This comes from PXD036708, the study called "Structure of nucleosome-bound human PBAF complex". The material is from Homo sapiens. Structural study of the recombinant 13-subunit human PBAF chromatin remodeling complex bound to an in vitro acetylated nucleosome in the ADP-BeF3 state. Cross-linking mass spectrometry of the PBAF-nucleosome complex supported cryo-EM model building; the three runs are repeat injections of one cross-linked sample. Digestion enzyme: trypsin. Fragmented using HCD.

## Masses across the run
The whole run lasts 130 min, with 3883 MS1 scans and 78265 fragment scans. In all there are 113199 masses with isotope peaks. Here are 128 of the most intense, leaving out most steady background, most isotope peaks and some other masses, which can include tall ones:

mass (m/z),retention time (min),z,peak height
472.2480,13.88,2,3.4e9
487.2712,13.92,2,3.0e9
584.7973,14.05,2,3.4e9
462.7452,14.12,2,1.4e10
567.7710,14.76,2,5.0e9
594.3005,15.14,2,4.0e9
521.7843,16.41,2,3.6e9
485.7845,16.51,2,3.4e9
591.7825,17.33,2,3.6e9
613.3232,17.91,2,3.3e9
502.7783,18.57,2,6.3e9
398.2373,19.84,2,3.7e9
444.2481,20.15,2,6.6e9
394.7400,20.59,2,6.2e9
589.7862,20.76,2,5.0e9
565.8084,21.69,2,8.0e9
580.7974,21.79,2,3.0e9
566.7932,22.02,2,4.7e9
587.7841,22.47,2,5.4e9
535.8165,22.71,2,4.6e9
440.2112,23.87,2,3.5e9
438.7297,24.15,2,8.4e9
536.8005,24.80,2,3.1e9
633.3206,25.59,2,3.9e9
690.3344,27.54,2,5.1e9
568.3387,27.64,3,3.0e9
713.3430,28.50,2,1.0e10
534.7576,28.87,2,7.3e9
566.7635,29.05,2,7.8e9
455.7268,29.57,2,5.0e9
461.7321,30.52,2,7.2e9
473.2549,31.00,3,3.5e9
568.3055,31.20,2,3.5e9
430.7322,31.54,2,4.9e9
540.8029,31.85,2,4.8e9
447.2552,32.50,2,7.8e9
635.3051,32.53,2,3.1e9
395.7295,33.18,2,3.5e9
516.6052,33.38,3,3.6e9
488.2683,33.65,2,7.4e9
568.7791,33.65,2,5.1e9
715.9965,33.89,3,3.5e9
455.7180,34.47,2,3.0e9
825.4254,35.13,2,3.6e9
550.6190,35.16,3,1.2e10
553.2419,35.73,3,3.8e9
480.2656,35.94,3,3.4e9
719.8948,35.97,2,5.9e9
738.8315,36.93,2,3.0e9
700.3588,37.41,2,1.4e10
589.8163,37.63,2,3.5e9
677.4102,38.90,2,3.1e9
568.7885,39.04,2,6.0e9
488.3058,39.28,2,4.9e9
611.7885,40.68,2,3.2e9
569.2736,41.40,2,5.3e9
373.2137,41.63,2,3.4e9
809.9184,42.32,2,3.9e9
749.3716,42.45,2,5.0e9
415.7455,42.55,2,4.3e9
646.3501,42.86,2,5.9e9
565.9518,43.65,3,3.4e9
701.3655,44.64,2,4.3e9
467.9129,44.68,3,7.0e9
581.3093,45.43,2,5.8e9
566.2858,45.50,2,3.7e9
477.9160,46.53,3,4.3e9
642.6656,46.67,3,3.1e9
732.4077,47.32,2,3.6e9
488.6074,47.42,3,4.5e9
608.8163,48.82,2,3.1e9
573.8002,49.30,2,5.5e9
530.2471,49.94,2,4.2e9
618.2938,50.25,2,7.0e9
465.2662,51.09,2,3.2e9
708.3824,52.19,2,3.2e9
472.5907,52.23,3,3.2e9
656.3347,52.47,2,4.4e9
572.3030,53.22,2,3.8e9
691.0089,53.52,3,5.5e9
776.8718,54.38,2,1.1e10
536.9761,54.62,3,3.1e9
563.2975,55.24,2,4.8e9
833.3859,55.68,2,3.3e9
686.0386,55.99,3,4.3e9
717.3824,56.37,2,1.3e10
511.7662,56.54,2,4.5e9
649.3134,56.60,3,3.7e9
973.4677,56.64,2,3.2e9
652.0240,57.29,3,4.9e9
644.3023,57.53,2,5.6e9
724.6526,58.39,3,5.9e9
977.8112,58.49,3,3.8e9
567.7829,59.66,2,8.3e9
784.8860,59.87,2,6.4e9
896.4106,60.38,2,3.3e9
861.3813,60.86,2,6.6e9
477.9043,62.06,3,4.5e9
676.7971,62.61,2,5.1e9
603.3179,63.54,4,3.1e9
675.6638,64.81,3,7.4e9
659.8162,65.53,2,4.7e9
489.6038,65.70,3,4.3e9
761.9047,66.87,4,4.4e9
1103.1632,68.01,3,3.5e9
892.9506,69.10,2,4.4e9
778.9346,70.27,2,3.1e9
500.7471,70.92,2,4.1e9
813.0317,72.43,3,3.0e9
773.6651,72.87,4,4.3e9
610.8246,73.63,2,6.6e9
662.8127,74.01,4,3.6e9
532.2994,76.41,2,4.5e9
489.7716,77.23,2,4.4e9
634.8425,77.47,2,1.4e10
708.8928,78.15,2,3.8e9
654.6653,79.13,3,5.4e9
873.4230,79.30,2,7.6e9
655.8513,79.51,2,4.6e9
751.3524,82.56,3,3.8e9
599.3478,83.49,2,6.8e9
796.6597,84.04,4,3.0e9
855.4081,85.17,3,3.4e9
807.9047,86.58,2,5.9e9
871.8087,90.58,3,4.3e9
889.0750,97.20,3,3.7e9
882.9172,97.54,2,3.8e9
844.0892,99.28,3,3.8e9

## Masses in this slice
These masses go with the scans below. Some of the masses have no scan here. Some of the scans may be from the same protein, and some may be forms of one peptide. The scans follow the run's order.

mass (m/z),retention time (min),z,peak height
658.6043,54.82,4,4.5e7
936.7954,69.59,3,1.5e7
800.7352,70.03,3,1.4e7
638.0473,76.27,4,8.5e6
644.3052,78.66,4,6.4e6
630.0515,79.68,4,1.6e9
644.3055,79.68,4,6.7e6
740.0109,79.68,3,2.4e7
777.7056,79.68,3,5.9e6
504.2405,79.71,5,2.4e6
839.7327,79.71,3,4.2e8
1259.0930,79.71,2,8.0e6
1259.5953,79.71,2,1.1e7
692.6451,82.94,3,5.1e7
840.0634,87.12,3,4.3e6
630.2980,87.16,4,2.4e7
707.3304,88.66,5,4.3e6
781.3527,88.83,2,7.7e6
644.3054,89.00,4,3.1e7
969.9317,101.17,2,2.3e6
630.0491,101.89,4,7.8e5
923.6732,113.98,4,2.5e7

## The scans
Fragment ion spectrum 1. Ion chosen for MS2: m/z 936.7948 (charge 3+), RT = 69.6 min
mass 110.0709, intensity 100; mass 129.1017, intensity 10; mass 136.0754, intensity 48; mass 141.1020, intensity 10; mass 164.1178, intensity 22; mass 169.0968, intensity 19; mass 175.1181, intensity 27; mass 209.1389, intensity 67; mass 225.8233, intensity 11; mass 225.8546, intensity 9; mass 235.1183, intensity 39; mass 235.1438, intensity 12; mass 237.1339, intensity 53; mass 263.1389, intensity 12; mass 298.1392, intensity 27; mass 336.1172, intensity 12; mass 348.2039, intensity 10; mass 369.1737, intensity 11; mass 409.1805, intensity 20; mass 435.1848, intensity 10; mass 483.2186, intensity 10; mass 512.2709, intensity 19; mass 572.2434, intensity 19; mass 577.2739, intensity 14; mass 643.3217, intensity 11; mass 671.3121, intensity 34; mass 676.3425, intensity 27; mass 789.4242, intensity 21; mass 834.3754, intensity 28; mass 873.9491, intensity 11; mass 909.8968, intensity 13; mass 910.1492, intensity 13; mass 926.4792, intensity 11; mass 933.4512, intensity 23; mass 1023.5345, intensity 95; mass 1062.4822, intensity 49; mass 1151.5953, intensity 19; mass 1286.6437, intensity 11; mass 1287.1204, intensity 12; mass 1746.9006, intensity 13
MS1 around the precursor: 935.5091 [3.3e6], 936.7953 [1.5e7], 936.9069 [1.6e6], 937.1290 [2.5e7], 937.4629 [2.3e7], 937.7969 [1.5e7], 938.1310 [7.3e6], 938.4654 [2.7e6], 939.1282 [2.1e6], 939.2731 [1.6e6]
Marked peaks:
y1 +R 175.1181
y4 +C(cam)IE 577.2739
y5 +V 676.3425
y6 +I 789.4242
y7 +H 926.4792
y8 +P 1023.5345
y8++ 512.2709
y9 +Q 1151.5953
y15 1746.9006
y15++ 873.9491
b2 +HV 237.1339
b4 +GD 409.1805
b5 +Y 572.2434
b6 +V 671.3121
b7 +Y 834.3754
b8 +V 933.4512
b9 +E 1062.4822
a2 209.1389
a6 643.3217
int PA-CO 141.1020
int PA 169.0968
int PH 235.1183
int YV-CO 235.1438
int YV 263.1389
int EPA 298.1392
int GDY 336.1172
int PHI 348.2039
int PAEA 369.1737
int VGDY 435.1848
int PAEAN 483.2186
immonium H 110.0709
immonium Y 136.0754
ID: HVGDYVYVEPAEANLQPHIVC(cam)IER [99%]

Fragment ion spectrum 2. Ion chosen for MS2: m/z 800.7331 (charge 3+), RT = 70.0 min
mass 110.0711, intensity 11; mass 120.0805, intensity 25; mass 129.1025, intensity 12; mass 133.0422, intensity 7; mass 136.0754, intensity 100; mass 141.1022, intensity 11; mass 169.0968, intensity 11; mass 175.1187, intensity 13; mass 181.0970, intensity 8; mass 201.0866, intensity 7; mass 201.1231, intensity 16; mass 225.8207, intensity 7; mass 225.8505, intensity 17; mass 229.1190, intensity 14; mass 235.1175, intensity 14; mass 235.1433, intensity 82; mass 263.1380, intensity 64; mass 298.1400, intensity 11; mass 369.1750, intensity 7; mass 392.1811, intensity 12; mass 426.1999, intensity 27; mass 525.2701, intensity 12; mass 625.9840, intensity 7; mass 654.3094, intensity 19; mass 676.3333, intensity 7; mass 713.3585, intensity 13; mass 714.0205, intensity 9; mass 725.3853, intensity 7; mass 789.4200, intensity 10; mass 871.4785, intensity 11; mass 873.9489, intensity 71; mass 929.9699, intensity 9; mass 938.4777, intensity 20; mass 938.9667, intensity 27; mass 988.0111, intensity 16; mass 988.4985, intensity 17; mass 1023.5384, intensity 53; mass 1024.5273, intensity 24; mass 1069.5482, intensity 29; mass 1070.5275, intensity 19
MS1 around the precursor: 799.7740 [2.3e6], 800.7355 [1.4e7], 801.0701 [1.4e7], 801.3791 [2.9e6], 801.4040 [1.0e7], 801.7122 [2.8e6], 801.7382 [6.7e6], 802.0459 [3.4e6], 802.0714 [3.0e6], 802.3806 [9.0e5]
Relative to scan 1, this peptide measures about 408.19 Da lighter. Shared peaks include scan 1's y1, y5, y6, y8 and y15++. Shifted by that mass: scan 1's b7 to 426.1999 (b3 here), b8 to 525.2701 (b4 here), b9 to 654.3094 (b5 here).
Marked peaks:
y1 +R 175.1187
y5 676.3333
y6 +I 789.4200
y8 +PH 1023.5384
y12++ 725.3853
y15++ +PAE 873.9489
y16++ +E 938.4777
y17++ +V 988.0111
y18++ +Y 1069.5482
y18+++ 713.3585
b2 +YV 263.1380
b3 +Y 426.1999
b4 +V 525.2701
b5 +E 654.3094
y16-NH3++ 929.9699
a2 235.1433
int PA-CO 141.1022
int PA 169.0968
int AE 201.0866
int VE-CO 201.1231
int VE 229.1190
int PH 235.1175
int EPA 298.1400
int PAEA 369.1750
int YVE 392.1811
immonium H 110.0711
immonium C(cam) 133.0422
immonium Y 136.0754
ID: YVYVEPAEANLQPHIVC(cam)IER [90%]

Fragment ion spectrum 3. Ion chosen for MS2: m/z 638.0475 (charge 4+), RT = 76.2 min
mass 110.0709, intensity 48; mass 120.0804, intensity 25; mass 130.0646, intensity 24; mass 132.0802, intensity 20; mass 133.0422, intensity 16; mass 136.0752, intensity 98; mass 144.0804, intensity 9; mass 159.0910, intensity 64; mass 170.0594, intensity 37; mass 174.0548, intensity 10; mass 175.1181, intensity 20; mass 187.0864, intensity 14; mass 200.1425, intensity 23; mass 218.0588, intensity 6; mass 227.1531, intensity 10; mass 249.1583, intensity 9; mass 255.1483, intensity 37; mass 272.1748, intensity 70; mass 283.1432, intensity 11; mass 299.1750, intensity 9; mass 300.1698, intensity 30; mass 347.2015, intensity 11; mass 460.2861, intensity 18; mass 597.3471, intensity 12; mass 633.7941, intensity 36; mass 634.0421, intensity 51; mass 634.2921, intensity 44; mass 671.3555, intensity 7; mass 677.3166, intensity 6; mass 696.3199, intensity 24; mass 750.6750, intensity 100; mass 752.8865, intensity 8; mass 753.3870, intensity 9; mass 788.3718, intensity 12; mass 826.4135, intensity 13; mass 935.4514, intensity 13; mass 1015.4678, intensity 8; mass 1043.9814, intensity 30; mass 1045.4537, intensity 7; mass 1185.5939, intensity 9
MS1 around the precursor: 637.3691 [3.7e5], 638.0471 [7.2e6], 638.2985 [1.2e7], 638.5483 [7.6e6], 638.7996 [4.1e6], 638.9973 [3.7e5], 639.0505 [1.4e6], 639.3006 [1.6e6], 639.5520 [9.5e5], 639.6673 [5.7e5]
Marked peaks:
y1 +R 175.1181
y3 +AT 347.2015
y4 +L 460.2861
y5 +H 597.3471
y5++ 299.1750
y10 1185.5939
y11++ +R 671.3555
y12++ +Y 752.8865
y13++ +F 826.4135
y14++ +W(diox) 935.4514
y15++ +C(cam) 1015.4678
y15+++ 677.3166
y16++ +G 1043.9814
y16+++ 696.3199
y17+++ +Y 750.6750
y18+++ +L 788.3718
b2 +WL 300.1698
b15++ 1045.4537
a2 272.1748
precursor-NH3++++ 633.7941
int GC(cam) 218.0588
immonium H 110.0709
immonium F 120.0804
immonium C(cam) 133.0422
immonium Y 136.0752
immonium W 159.0910
precursor-NH3++++ 13C 634.0421
precursor-NH3++++ 13C2 634.2921
y12++ 13C 753.3870
ID: WLYGC(cam)W(diox)FYRPNETFHLATR [90%]

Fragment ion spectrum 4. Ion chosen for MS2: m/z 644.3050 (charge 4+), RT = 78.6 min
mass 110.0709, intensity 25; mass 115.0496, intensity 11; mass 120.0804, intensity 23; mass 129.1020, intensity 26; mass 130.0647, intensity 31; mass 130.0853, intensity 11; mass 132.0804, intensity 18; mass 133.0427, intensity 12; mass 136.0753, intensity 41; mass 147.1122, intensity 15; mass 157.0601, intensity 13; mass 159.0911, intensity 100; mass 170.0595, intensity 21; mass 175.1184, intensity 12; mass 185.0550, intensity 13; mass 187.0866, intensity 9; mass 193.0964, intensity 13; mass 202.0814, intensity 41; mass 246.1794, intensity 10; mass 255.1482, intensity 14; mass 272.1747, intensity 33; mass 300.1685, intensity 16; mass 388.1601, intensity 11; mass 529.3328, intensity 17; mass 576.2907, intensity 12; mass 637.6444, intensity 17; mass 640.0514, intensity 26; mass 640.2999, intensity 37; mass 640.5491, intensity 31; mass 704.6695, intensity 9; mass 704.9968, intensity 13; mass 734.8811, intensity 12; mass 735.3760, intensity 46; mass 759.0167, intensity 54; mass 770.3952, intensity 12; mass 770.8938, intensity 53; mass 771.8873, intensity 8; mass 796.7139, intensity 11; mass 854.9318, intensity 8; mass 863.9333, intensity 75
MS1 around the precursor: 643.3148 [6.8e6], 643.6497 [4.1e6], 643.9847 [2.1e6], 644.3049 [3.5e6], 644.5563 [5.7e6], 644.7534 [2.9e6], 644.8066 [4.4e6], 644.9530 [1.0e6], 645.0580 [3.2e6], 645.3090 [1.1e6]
Marked peaks:
y1 +R 175.1184
y13++ 854.9318
y16+++ +GC(cam)W 704.6695
y17+++ +Y 759.0167
y18+++ +L 796.7139
b2 +WL 300.1685
a2 272.1747
precursor-NH3++++ 640.0514
immonium H 110.0709
immonium F 120.0804
immonium C(cam) 133.0427
immonium Y 136.0753
immonium W 159.0911
precursor-NH3++++ 13C 640.2999
precursor-NH3++++ 13C2 640.5491
ID: WLYGC(cam)WFYRPNETFH(cam)LATR [30%]; or WLYGC(cam)WFYRPNE(cam)TFHLATR [10%]
The doubt is over which residue is modified.

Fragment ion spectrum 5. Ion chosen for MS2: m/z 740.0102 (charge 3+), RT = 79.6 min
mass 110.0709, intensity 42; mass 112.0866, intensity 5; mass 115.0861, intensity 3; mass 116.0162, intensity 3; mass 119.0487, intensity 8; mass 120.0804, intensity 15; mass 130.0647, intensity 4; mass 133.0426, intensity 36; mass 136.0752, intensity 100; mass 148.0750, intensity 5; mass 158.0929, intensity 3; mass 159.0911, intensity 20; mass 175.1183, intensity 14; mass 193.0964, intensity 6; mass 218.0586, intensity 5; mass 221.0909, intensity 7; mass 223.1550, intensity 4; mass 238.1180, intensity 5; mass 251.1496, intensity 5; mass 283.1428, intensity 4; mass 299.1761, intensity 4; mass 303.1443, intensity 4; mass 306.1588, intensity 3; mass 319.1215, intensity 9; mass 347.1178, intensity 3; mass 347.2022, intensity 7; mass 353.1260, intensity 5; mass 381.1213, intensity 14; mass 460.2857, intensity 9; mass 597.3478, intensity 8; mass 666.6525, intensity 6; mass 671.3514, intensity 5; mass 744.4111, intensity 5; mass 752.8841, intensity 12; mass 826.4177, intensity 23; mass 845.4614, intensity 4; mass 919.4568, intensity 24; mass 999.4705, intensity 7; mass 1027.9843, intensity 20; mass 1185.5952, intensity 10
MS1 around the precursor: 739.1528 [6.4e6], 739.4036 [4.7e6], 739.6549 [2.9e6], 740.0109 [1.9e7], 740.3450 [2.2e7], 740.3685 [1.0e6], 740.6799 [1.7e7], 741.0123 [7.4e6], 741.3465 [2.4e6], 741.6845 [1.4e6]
Against scan 3, this peptide measures about 331.15 Da lighter. Recurring here: that scan's y3, y4, y5, y5++, y10, y11++, y12++ and y13++.
Marked peaks:
y1 +R 175.1183
y3 +AT 347.2022
y4 +L 460.2857
y5 +H 597.3478
y5++ 299.1761
y6 +F 744.4111
y7 +T 845.4614
y10 +PNE 1185.5952
y11++ +R 671.3514
y12++ +Y 752.8841
y13++ +F 826.4177
y14++ +W 919.4568
y15++ +C(cam) 999.4705
y15+++ 666.6525
y16++ +G 1027.9843
b2 +YG 221.0909
b3 +C(cam) 381.1213
y1-NH3 158.0929
a2 193.0964
a3 353.1260
int GC(cam) 218.0586
int HL-CO 223.1550
int HL 251.1496
int C(cam)W-CO 319.1215
int C(cam)W 347.1178
immonium H 110.0709
immonium R-NH3 112.0866
immonium F 120.0804
immonium C(cam) 133.0426
immonium Y 136.0752
immonium W 159.0911
ID: YGC(cam)WFYRPNETFHLATR [99%]

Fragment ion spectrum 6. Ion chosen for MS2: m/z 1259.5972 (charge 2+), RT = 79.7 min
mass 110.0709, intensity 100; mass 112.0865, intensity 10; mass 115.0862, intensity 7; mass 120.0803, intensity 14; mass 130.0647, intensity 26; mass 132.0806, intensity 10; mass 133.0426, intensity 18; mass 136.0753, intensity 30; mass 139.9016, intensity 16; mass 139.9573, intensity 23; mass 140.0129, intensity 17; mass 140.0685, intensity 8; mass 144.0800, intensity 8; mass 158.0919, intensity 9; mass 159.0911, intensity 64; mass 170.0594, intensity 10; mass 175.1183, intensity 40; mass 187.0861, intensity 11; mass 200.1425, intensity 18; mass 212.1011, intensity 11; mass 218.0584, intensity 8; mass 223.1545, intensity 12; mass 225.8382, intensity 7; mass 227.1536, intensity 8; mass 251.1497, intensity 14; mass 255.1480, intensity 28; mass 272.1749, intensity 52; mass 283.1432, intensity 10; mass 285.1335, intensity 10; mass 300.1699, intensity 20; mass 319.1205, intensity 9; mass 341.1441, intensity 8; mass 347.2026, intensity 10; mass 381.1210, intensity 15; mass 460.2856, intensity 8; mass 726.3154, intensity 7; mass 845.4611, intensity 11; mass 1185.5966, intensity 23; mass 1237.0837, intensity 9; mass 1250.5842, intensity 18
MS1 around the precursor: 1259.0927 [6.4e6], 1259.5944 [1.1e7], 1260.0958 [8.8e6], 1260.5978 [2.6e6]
Marked peaks:
y1 +R 175.1183
y3 +AT 347.2026
y4 +L 460.2856
y7 +TFH 845.4611
y10 +PNE 1185.5966
b2 +WL 300.1699
y1-NH3 158.0919
a2 272.1749
precursor-NH3++ 1250.5842
int PN 212.1011
int GC(cam) 218.0584
int HL-CO 223.1545
int HL 251.1497
int FH 285.1335
int PNE 341.1441
int YGC(cam) 381.1210
int PNETFH 726.3154
immonium H 110.0709
immonium R-NH3 112.0865
immonium F 120.0803
immonium C(cam) 133.0426
immonium Y 136.0753
immonium W 159.0911
ID: WLYGC(cam)WFYRPNETFHLATR isolated at M+1 [90%]

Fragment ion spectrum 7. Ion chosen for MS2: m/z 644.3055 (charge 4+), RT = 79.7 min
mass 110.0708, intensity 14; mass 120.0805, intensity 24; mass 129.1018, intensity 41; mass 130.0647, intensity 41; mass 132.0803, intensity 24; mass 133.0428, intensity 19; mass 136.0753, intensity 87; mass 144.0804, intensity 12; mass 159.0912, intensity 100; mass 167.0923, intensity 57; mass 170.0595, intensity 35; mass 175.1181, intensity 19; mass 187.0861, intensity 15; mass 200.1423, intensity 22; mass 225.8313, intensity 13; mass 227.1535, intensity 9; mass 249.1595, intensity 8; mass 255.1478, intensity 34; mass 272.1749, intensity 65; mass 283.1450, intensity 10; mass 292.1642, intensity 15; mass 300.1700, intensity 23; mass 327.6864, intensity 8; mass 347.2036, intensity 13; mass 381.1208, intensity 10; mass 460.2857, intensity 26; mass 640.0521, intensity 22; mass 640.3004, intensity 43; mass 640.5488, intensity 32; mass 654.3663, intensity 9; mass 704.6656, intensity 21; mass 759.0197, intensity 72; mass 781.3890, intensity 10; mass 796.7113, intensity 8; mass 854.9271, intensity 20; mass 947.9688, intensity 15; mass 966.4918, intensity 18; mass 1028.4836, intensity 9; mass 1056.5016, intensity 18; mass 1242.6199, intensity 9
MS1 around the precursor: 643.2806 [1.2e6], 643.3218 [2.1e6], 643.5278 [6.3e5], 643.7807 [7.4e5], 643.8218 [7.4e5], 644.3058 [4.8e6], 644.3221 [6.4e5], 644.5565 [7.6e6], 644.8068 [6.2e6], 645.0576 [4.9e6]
Relative to scan 3, the neutral mass is about 25.03 Da heavier. Shared peaks include that scan's b2, y1, y3 and y4. Shifted by that mass, divided by the ion's charge: that scan's y14++ to 947.9688, y16++ to 1056.5016, y16+++ to 704.6656, y17+++ to 759.0197, y18+++ to 796.7113.
Marked peaks:
y1 +R 175.1181
y3 +AT 347.2036
y4 +L 460.2857
y5 +H(cam) 654.3663
y5++ 327.6864
y10 1242.6199
y12++ +YR 781.3890
y13++ +F 854.9271
y14++ +W 947.9688
y16++ +GC(cam) 1056.5016
y16+++ 704.6656
y17+++ +Y 759.0197
y18+++ +L 796.7113
b2 +WL 300.1700
a2 272.1749
precursor-NH3++++ 640.0521
int YGC(cam) 381.1208
immonium H 110.0708
immonium F 120.0805
immonium C(cam) 133.0428
immonium Y 136.0753
immonium W 159.0912
precursor-NH3++++ 13C 640.3004
precursor-NH3++++ 13C2 640.5488
ID: WLYGC(cam)WFYRPNETFH(cam)LATR [90%]

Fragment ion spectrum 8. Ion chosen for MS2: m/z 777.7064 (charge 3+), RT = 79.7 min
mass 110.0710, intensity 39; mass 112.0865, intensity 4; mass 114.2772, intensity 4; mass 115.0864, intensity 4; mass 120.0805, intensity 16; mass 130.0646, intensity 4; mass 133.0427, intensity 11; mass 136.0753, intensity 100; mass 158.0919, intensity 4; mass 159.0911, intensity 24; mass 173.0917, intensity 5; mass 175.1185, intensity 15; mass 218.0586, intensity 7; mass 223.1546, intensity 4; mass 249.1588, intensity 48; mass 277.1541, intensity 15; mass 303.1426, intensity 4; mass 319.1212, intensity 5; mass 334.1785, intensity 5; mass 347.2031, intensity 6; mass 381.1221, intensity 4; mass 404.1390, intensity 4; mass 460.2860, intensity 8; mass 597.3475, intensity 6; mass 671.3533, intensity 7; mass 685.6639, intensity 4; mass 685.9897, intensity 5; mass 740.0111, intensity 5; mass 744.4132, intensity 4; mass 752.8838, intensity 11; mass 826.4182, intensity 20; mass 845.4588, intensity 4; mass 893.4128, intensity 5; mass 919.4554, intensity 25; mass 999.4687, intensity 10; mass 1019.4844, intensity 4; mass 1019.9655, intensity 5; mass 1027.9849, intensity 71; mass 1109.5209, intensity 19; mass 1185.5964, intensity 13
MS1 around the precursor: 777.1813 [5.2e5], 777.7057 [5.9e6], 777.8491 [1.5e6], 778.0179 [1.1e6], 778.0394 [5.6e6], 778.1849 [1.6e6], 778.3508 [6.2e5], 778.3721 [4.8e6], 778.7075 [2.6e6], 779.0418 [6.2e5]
Relative to scan 5, this peptide measures about 113.09 Da heavier. The two peak together, so the shorter may have broken off the longer in the ion source. Recurring here: that scan's y7, y10, y11++, y12++, y13++, y14++, y15++ and y16++. Shifted by that mass: scan 5's b2 to 334.1785 (b3 here).
Marked peaks:
y1 +R 175.1185
y3 +AT 347.2031
y4 +L 460.2860
y5 +H 597.3475
y6 +F 744.4132
y7 +T 845.4588
y10 +PNE 1185.5964
y11++ +R 671.3533
y12++ +Y 752.8838
y13++ +F 826.4182
y14++ +W 919.4554
y15++ +C(cam) 999.4687
y16++ +G 1027.9849
y17++ +Y 1109.5209
y17+++ 740.0111
b2 +LY 277.1541
b3 +G 334.1785
y1-NH3 158.0919
b16-NH3++ 1019.9655
a2 249.1588
int AT 173.0917
int GC(cam) 218.0586
int YGC(cam) 381.1221
int GC(cam)W 404.1390
immonium H 110.0710
immonium R-NH3 112.0865
immonium F 120.0805
immonium C(cam) 133.0427
immonium Y 136.0753
immonium W 159.0911
ID: LYGC(cam)WFYRPNETFHLATR [99%]

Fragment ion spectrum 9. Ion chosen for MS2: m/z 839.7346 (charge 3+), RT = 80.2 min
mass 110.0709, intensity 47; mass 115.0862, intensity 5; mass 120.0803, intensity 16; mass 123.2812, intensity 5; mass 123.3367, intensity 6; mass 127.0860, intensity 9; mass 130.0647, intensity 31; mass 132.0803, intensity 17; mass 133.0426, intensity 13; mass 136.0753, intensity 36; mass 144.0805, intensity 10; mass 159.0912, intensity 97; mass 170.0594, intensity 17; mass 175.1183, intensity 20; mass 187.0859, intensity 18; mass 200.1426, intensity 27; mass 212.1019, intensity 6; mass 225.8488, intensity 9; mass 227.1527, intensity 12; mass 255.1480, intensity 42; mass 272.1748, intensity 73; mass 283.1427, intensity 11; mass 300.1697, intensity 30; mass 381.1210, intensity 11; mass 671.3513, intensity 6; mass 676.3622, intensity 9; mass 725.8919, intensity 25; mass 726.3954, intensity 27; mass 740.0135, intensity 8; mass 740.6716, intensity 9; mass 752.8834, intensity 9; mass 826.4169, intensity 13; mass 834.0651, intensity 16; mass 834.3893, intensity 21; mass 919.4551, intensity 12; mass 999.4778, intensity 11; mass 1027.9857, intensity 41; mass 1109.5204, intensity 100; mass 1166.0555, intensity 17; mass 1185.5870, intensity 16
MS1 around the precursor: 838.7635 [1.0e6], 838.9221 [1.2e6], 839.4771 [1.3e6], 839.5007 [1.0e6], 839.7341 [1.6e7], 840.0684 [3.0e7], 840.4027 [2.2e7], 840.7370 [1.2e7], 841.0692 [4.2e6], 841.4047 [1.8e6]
Relative to scan 7, this peptide measures about 57.01 Da lighter. Recurring here: scan 7's b2 and y1. Shifted by that mass, divided by the ion's charge: scan 7's y10 to 1185.5870, y12++ to 752.8834, y13++ to 826.4169, y14++ to 919.4551, y16++ to 1027.9857.
Marked peaks:
y1 +R 175.1183
y10 1185.5870
y11++ +R 671.3513
y12++ +Y 752.8834
y13++ +F 826.4169
y14++ +W 919.4551
y15++ +C(cam) 999.4778
y16++ +G 1027.9857
y17++ +Y 1109.5204
y17+++ 740.0135
y18++ +L 1166.0555
b2 +WL 300.1697
y6-H2O 726.3954
a2 272.1748
int PN 212.1019
int YGC(cam) 381.1210
immonium H 110.0709
immonium F 120.0803
immonium C(cam) 133.0426
immonium Y 136.0753
immonium W 159.0912
ID: WLYGC(cam)WFYRPNETFHLATR [99%]

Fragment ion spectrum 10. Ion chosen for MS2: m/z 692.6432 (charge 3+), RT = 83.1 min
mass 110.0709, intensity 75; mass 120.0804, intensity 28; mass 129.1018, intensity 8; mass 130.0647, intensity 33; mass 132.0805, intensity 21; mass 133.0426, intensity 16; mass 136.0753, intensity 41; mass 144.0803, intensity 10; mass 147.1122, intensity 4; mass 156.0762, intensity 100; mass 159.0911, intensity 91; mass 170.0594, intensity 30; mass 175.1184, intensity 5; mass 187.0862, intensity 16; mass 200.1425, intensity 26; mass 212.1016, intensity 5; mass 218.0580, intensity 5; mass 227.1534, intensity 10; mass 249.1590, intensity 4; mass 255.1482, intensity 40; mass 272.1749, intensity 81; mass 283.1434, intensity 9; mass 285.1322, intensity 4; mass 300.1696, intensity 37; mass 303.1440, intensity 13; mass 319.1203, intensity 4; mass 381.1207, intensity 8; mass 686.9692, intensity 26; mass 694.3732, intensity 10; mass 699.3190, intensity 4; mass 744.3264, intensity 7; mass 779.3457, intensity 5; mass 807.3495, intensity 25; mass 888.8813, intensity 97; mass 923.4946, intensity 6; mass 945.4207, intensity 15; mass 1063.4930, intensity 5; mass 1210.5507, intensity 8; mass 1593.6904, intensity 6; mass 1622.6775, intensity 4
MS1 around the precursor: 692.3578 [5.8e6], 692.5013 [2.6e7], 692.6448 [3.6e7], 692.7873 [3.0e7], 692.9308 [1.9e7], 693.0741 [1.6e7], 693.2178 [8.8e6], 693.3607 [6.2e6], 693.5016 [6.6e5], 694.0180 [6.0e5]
Against scan 9, the neutral mass is about 441.27 Da lighter. Recurring here: that scan's b2. Shifted by that mass, divided by the ion's charge: that scan's y10 to 744.3264 (y6 here), y16++ to 807.3495 (y12++ here), y17++ to 888.8813 (y13++ here), y18++ to 945.4207 (y14++ here).
Marked peaks:
y1 +H 156.0762
y2 +F 303.1440
y6 744.3264
y8 +YR 1063.4930
y9 +F 1210.5507
y12++ +GC(cam)W 807.3495
y13++ +Y 888.8813
y14++ +L 945.4207
b2 +WL 300.1696
y2-H2O 285.1322
a2 272.1749
precursor-NH3+++ 686.9692
int PN 212.1016
int GC(cam) 218.0580
int YGC(cam) 381.1207
immonium H 110.0709
immonium F 120.0804
immonium C(cam) 133.0426
immonium Y 136.0753
immonium W 159.0911
ID: WLYGC(cam)WFYRPNETFH [99%]

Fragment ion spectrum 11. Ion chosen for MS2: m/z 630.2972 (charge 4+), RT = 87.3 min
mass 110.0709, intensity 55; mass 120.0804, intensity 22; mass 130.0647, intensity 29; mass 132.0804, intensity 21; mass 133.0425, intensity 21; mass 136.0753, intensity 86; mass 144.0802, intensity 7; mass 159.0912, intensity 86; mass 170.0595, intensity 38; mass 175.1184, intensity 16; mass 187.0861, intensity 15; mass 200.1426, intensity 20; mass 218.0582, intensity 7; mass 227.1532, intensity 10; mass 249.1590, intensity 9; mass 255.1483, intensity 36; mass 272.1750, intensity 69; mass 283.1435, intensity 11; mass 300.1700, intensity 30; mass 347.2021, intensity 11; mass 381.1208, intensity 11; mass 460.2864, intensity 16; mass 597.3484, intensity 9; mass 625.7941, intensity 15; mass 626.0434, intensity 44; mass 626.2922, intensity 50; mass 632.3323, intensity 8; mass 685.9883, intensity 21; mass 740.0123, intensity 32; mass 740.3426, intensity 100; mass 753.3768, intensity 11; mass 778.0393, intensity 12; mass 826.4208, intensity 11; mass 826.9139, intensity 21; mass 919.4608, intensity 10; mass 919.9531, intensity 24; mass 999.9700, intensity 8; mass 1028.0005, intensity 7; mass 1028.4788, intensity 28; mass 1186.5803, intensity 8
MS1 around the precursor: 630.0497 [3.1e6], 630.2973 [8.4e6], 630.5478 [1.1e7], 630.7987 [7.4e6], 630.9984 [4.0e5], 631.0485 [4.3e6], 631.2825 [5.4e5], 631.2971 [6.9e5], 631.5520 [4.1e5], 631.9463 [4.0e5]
Against scan 9, this peptide measures about 0.98 Da heavier. Recurring here: that scan's b2 and y1. Shifted by that mass, divided by the ion's charge: scan 9's y10 to 1186.5803, y12++ to 753.3768, y13++ to 826.9139, y14++ to 919.9531, y15++ to 999.9700.
Marked peaks:
y1 +R 175.1184
y3 +AT 347.2021
y4 +L 460.2864
y5 +H 597.3484
y10 1186.5803
y12++ +YR 753.3768
y13++ +F 826.9139
y14++ +W 919.9531
y15++ +C(cam) 999.9700
y16++ +G 1028.4788
y16+++ 685.9883
y17+++ +Y 740.3426
y18+++ +L 778.0393
b2 +WL 300.1700
a2 272.1750
precursor-H2O++++ 625.7941
precursor-NH3++++ 626.0434
int GC(cam) 218.0582
int YGC(cam) 381.1208
immonium H 110.0709
immonium F 120.0804
immonium C(cam) 133.0425
immonium Y 136.0753
immonium W 159.0912
precursor-NH3++++ 13C 626.2922
ID: WLYGC(cam)WFYRPN(deam)ETFHLATR [90%]

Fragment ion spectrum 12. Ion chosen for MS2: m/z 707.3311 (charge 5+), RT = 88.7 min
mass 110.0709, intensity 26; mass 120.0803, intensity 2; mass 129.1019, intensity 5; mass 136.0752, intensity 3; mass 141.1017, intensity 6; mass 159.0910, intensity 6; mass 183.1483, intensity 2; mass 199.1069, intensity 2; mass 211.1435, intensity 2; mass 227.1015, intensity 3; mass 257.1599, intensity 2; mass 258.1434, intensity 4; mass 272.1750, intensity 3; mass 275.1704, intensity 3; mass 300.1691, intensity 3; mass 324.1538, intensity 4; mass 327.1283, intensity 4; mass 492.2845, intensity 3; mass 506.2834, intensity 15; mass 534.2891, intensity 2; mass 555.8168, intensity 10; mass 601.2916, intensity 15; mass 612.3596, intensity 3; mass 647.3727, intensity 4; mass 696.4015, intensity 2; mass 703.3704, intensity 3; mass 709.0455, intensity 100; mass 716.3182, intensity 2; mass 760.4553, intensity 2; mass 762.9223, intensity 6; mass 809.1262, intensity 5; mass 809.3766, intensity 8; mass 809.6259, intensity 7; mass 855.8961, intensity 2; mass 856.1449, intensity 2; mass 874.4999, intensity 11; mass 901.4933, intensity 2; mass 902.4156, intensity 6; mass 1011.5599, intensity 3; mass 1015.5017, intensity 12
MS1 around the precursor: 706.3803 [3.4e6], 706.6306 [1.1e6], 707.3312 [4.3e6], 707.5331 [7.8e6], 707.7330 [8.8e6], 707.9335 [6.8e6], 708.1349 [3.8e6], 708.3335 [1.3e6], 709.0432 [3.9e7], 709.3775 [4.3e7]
Marked peaks:
b2 +LW 300.1691
a2 272.1750
immonium H 110.0709
immonium F 120.0803
immonium Y 136.0752
immonium W 159.0910
ID: LWEDSAGEKWLYGC(cam)WFYRPNETFHLATR [60%]

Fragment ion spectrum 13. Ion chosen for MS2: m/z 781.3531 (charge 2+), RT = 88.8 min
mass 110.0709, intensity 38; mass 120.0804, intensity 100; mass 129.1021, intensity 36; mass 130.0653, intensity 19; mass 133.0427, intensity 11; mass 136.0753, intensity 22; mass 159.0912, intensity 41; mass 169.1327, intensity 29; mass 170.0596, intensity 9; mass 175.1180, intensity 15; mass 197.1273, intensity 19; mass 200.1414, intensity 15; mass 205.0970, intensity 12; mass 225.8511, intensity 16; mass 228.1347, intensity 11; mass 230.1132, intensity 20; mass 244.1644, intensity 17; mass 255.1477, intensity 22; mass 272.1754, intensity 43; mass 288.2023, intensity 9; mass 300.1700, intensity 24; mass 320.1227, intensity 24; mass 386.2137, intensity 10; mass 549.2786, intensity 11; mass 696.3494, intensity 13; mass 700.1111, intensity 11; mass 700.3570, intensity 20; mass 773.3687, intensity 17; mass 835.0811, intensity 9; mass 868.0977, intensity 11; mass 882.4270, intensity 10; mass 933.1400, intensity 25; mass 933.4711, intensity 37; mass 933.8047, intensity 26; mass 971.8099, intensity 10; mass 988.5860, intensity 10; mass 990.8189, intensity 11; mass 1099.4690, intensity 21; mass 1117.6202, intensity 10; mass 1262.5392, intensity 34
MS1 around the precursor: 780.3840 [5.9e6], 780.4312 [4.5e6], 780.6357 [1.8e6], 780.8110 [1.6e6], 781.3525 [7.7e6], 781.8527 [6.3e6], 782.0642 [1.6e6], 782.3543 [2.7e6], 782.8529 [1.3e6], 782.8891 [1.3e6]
Against scan 10, this peptide measures about 514.22 Da lighter. Shared peaks include scan 10's b2. Shifted by that mass: that scan's y6 to 230.1132 (y2 here), y8 to 549.2786 (y4 here), y9 to 696.3494 (y5 here).
Marked peaks:
y2 +PN 230.1132
y3 +R 386.2137
y4 +Y 549.2786
y5 +F 696.3494
y6 +W 882.4270
y8 +GC(cam) 1099.4690
y9 +Y 1262.5392
b2 +WL 300.1700
a2 272.1754
immonium F 120.0804
immonium C(cam) 133.0427
immonium Y 136.0753
immonium W 159.0912
ID: WLYGC(cam)WFYRPN [99%]

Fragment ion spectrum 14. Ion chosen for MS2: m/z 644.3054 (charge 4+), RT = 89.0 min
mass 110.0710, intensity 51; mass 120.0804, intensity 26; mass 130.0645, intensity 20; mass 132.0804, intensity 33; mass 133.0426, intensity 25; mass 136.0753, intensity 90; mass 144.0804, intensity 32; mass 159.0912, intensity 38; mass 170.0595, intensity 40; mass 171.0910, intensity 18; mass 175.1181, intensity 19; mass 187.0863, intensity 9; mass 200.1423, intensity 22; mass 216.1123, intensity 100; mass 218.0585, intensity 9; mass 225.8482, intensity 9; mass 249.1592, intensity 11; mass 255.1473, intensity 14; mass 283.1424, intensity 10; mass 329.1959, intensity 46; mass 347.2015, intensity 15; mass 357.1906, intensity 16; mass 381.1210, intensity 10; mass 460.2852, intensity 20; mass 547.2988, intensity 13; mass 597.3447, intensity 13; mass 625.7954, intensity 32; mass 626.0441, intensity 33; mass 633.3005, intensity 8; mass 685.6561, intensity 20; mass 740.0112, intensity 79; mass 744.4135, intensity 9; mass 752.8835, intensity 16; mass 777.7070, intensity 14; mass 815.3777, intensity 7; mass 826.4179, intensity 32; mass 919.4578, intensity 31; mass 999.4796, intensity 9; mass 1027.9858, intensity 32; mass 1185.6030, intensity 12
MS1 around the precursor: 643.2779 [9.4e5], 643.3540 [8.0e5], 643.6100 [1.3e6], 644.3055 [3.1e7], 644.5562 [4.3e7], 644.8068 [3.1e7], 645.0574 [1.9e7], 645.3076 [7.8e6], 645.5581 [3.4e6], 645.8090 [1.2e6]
Marked peaks:
y1 +R 175.1181
y3 +AT 347.2015
y4 +L 460.2852
y5 +H 597.3447
y6 +F 744.4135
y10 1185.6030
y12++ +YR 752.8835
y13++ +F 826.4179
y14++ +W 919.4578
y15++ +C(cam) 999.4796
y16++ +G 1027.9858
y16+++ 685.6561
y17+++ +Y 740.0112
y18+++ +L 777.7070
b2 +(cam)-WL 357.1906
a1 216.1123
a2 329.1959
int GC(cam) 218.0585
int YGC(cam) 381.1210
immonium H 110.0710
immonium F 120.0804
immonium C(cam) 133.0426
immonium Y 136.0753
immonium W 159.0912
ID: (cam)-WLYGC(cam)WFYRPNETFHLATR [30%]

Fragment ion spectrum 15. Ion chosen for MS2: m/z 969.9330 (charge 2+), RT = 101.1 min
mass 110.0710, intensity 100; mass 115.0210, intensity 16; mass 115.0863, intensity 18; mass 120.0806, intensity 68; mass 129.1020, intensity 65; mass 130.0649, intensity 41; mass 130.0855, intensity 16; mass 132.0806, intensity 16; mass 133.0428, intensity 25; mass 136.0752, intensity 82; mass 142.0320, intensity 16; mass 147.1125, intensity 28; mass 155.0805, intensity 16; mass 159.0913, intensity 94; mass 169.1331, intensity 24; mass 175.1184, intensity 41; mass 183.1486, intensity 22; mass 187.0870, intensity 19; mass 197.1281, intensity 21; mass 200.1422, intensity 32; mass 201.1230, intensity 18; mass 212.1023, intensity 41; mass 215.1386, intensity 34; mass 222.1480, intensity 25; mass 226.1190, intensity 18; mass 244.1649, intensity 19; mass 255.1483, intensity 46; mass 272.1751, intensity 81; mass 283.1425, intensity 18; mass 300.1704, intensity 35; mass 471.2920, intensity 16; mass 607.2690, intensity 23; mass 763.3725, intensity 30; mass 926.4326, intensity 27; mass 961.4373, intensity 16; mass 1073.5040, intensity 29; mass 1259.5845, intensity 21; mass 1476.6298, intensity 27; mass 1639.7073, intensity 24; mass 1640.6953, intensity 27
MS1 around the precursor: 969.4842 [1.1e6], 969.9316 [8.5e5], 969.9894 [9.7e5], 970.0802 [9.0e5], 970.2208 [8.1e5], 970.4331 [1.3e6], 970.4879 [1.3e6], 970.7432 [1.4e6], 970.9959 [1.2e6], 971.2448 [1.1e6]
Compared with scan 10, this peptide measures about 137.06 Da lighter. Shared peaks include that scan's b2. Shifted by that mass: that scan's y6 to 607.2690 (y5 here), y8 to 926.4326 (y7 here), y9 to 1073.5040 (y8 here).
Marked peaks:
y5 607.2690
y6 +R 763.3725
y7 +Y 926.4326
y8 +F 1073.5040
y9 +W 1259.5845
y11 +GC(cam) 1476.6298
y12 +Y 1639.7073
b2 +WL 300.1704
a2 272.1751
int PN 212.1023
immonium F 120.0806
immonium C(cam) 133.0428
immonium Y 136.0752
immonium W 159.0913
ID: WLYGC(cam)WFYRPNETF [99%]

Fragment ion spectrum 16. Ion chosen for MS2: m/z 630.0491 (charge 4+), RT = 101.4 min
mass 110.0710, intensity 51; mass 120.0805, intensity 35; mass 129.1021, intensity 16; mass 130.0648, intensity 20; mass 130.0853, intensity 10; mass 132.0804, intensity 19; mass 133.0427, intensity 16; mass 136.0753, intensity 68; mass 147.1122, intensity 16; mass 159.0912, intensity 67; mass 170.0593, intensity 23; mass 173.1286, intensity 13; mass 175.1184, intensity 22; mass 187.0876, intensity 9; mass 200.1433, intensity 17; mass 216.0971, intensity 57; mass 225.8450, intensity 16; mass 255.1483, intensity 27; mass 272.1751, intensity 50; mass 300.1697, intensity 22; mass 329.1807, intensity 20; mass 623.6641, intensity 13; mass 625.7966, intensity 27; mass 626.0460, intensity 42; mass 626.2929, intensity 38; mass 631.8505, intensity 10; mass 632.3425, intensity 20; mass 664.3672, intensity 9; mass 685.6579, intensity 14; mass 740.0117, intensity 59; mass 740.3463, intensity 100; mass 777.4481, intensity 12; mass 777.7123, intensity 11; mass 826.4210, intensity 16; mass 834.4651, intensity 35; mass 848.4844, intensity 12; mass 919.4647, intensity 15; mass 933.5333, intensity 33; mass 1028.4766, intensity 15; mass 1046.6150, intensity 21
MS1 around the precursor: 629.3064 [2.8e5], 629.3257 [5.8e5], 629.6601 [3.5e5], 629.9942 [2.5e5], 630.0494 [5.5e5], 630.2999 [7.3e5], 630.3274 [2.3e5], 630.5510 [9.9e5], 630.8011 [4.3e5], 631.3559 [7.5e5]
The same neutral mass as scan 9, at another charge, but 21 min later. Recurring here: scan 9's b2, y1, y13++, y14++ and y17+++.
Marked peaks:
y1 +R 175.1184
y13++ 826.4210
y14++ +W 919.4647
y16+++ +GC(cam) 685.6579
y17+++ +Y 740.0117
y18+++ +L 777.7123
b2 +WL 300.1697
a2 272.1751
precursor-NH3++++ 625.7966
immonium H 110.0710
immonium F 120.0805
immonium C(cam) 133.0427
immonium Y 136.0753
immonium W 159.0912
precursor-NH3++++ 13C 626.0460
precursor-NH3++++ 13C2 626.2929
y17+++ 13C 740.3463
ID: WLYGC(cam)WFYRPNETFHLATR [90%]

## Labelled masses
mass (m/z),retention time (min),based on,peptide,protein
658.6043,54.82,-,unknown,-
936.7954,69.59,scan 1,HVGDYVYVEPAEANLQPHIVC(cam)IER,PBRM1
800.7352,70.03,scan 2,YVYVEPAEANLQPHIVC(cam)IER,PBRM1
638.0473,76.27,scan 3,WLYGC(cam)W(diox)FYRPNETFHLATR,PBRM1
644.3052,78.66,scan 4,WLYGC(cam)WFYRPNETFH(cam)LATR (only a guess),"PBRM1, if the peptide is right"
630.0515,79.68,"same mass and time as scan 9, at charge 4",WLYGC(cam)WFYRPNETFHLATR,PBRM1
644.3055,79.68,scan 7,WLYGC(cam)WFYRPNETFH(cam)LATR,PBRM1
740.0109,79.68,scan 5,YGC(cam)WFYRPNETFHLATR,PBRM1
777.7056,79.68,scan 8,LYGC(cam)WFYRPNETFHLATR,PBRM1
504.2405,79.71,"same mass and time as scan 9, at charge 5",WLYGC(cam)WFYRPNETFHLATR,PBRM1
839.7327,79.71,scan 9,WLYGC(cam)WFYRPNETFHLATR,PBRM1
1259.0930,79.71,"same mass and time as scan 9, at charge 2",WLYGC(cam)WFYRPNETFHLATR,PBRM1
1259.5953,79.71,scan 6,WLYGC(cam)WFYRPNETFHLATR isolated at M+1,PBRM1
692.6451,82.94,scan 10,WLYGC(cam)WFYRPNETFH,PBRM1
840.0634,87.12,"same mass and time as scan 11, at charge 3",WLYGC(cam)WFYRPN(deam)ETFHLATR,PBRM1
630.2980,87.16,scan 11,WLYGC(cam)WFYRPN(deam)ETFHLATR,PBRM1
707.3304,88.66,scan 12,LWEDSAGEKWLYGC(cam)WFYRPNETFHLATR (uncertain),"PBRM1, if the peptide is right"
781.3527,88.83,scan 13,WLYGC(cam)WFYRPN,PBRM1
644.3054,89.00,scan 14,(cam)-WLYGC(cam)WFYRPNETFHLATR (only a guess),"PBRM1, if the peptide is right"
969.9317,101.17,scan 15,WLYGC(cam)WFYRPNETF,PBRM1
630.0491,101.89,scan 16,WLYGC(cam)WFYRPNETFHLATR,PBRM1
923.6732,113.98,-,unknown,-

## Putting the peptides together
- Scans 1, 2, 3, 5, 6, 7, 8, 9, 10, 11, 13, 15 and 16: 8 peptides of Protein polybromo-1 (PBRM1, Q86U86). These scans cover residues 959-982 and 992-1010 of its 1689 residues. Scans 4, 12 and 14 may belong here too.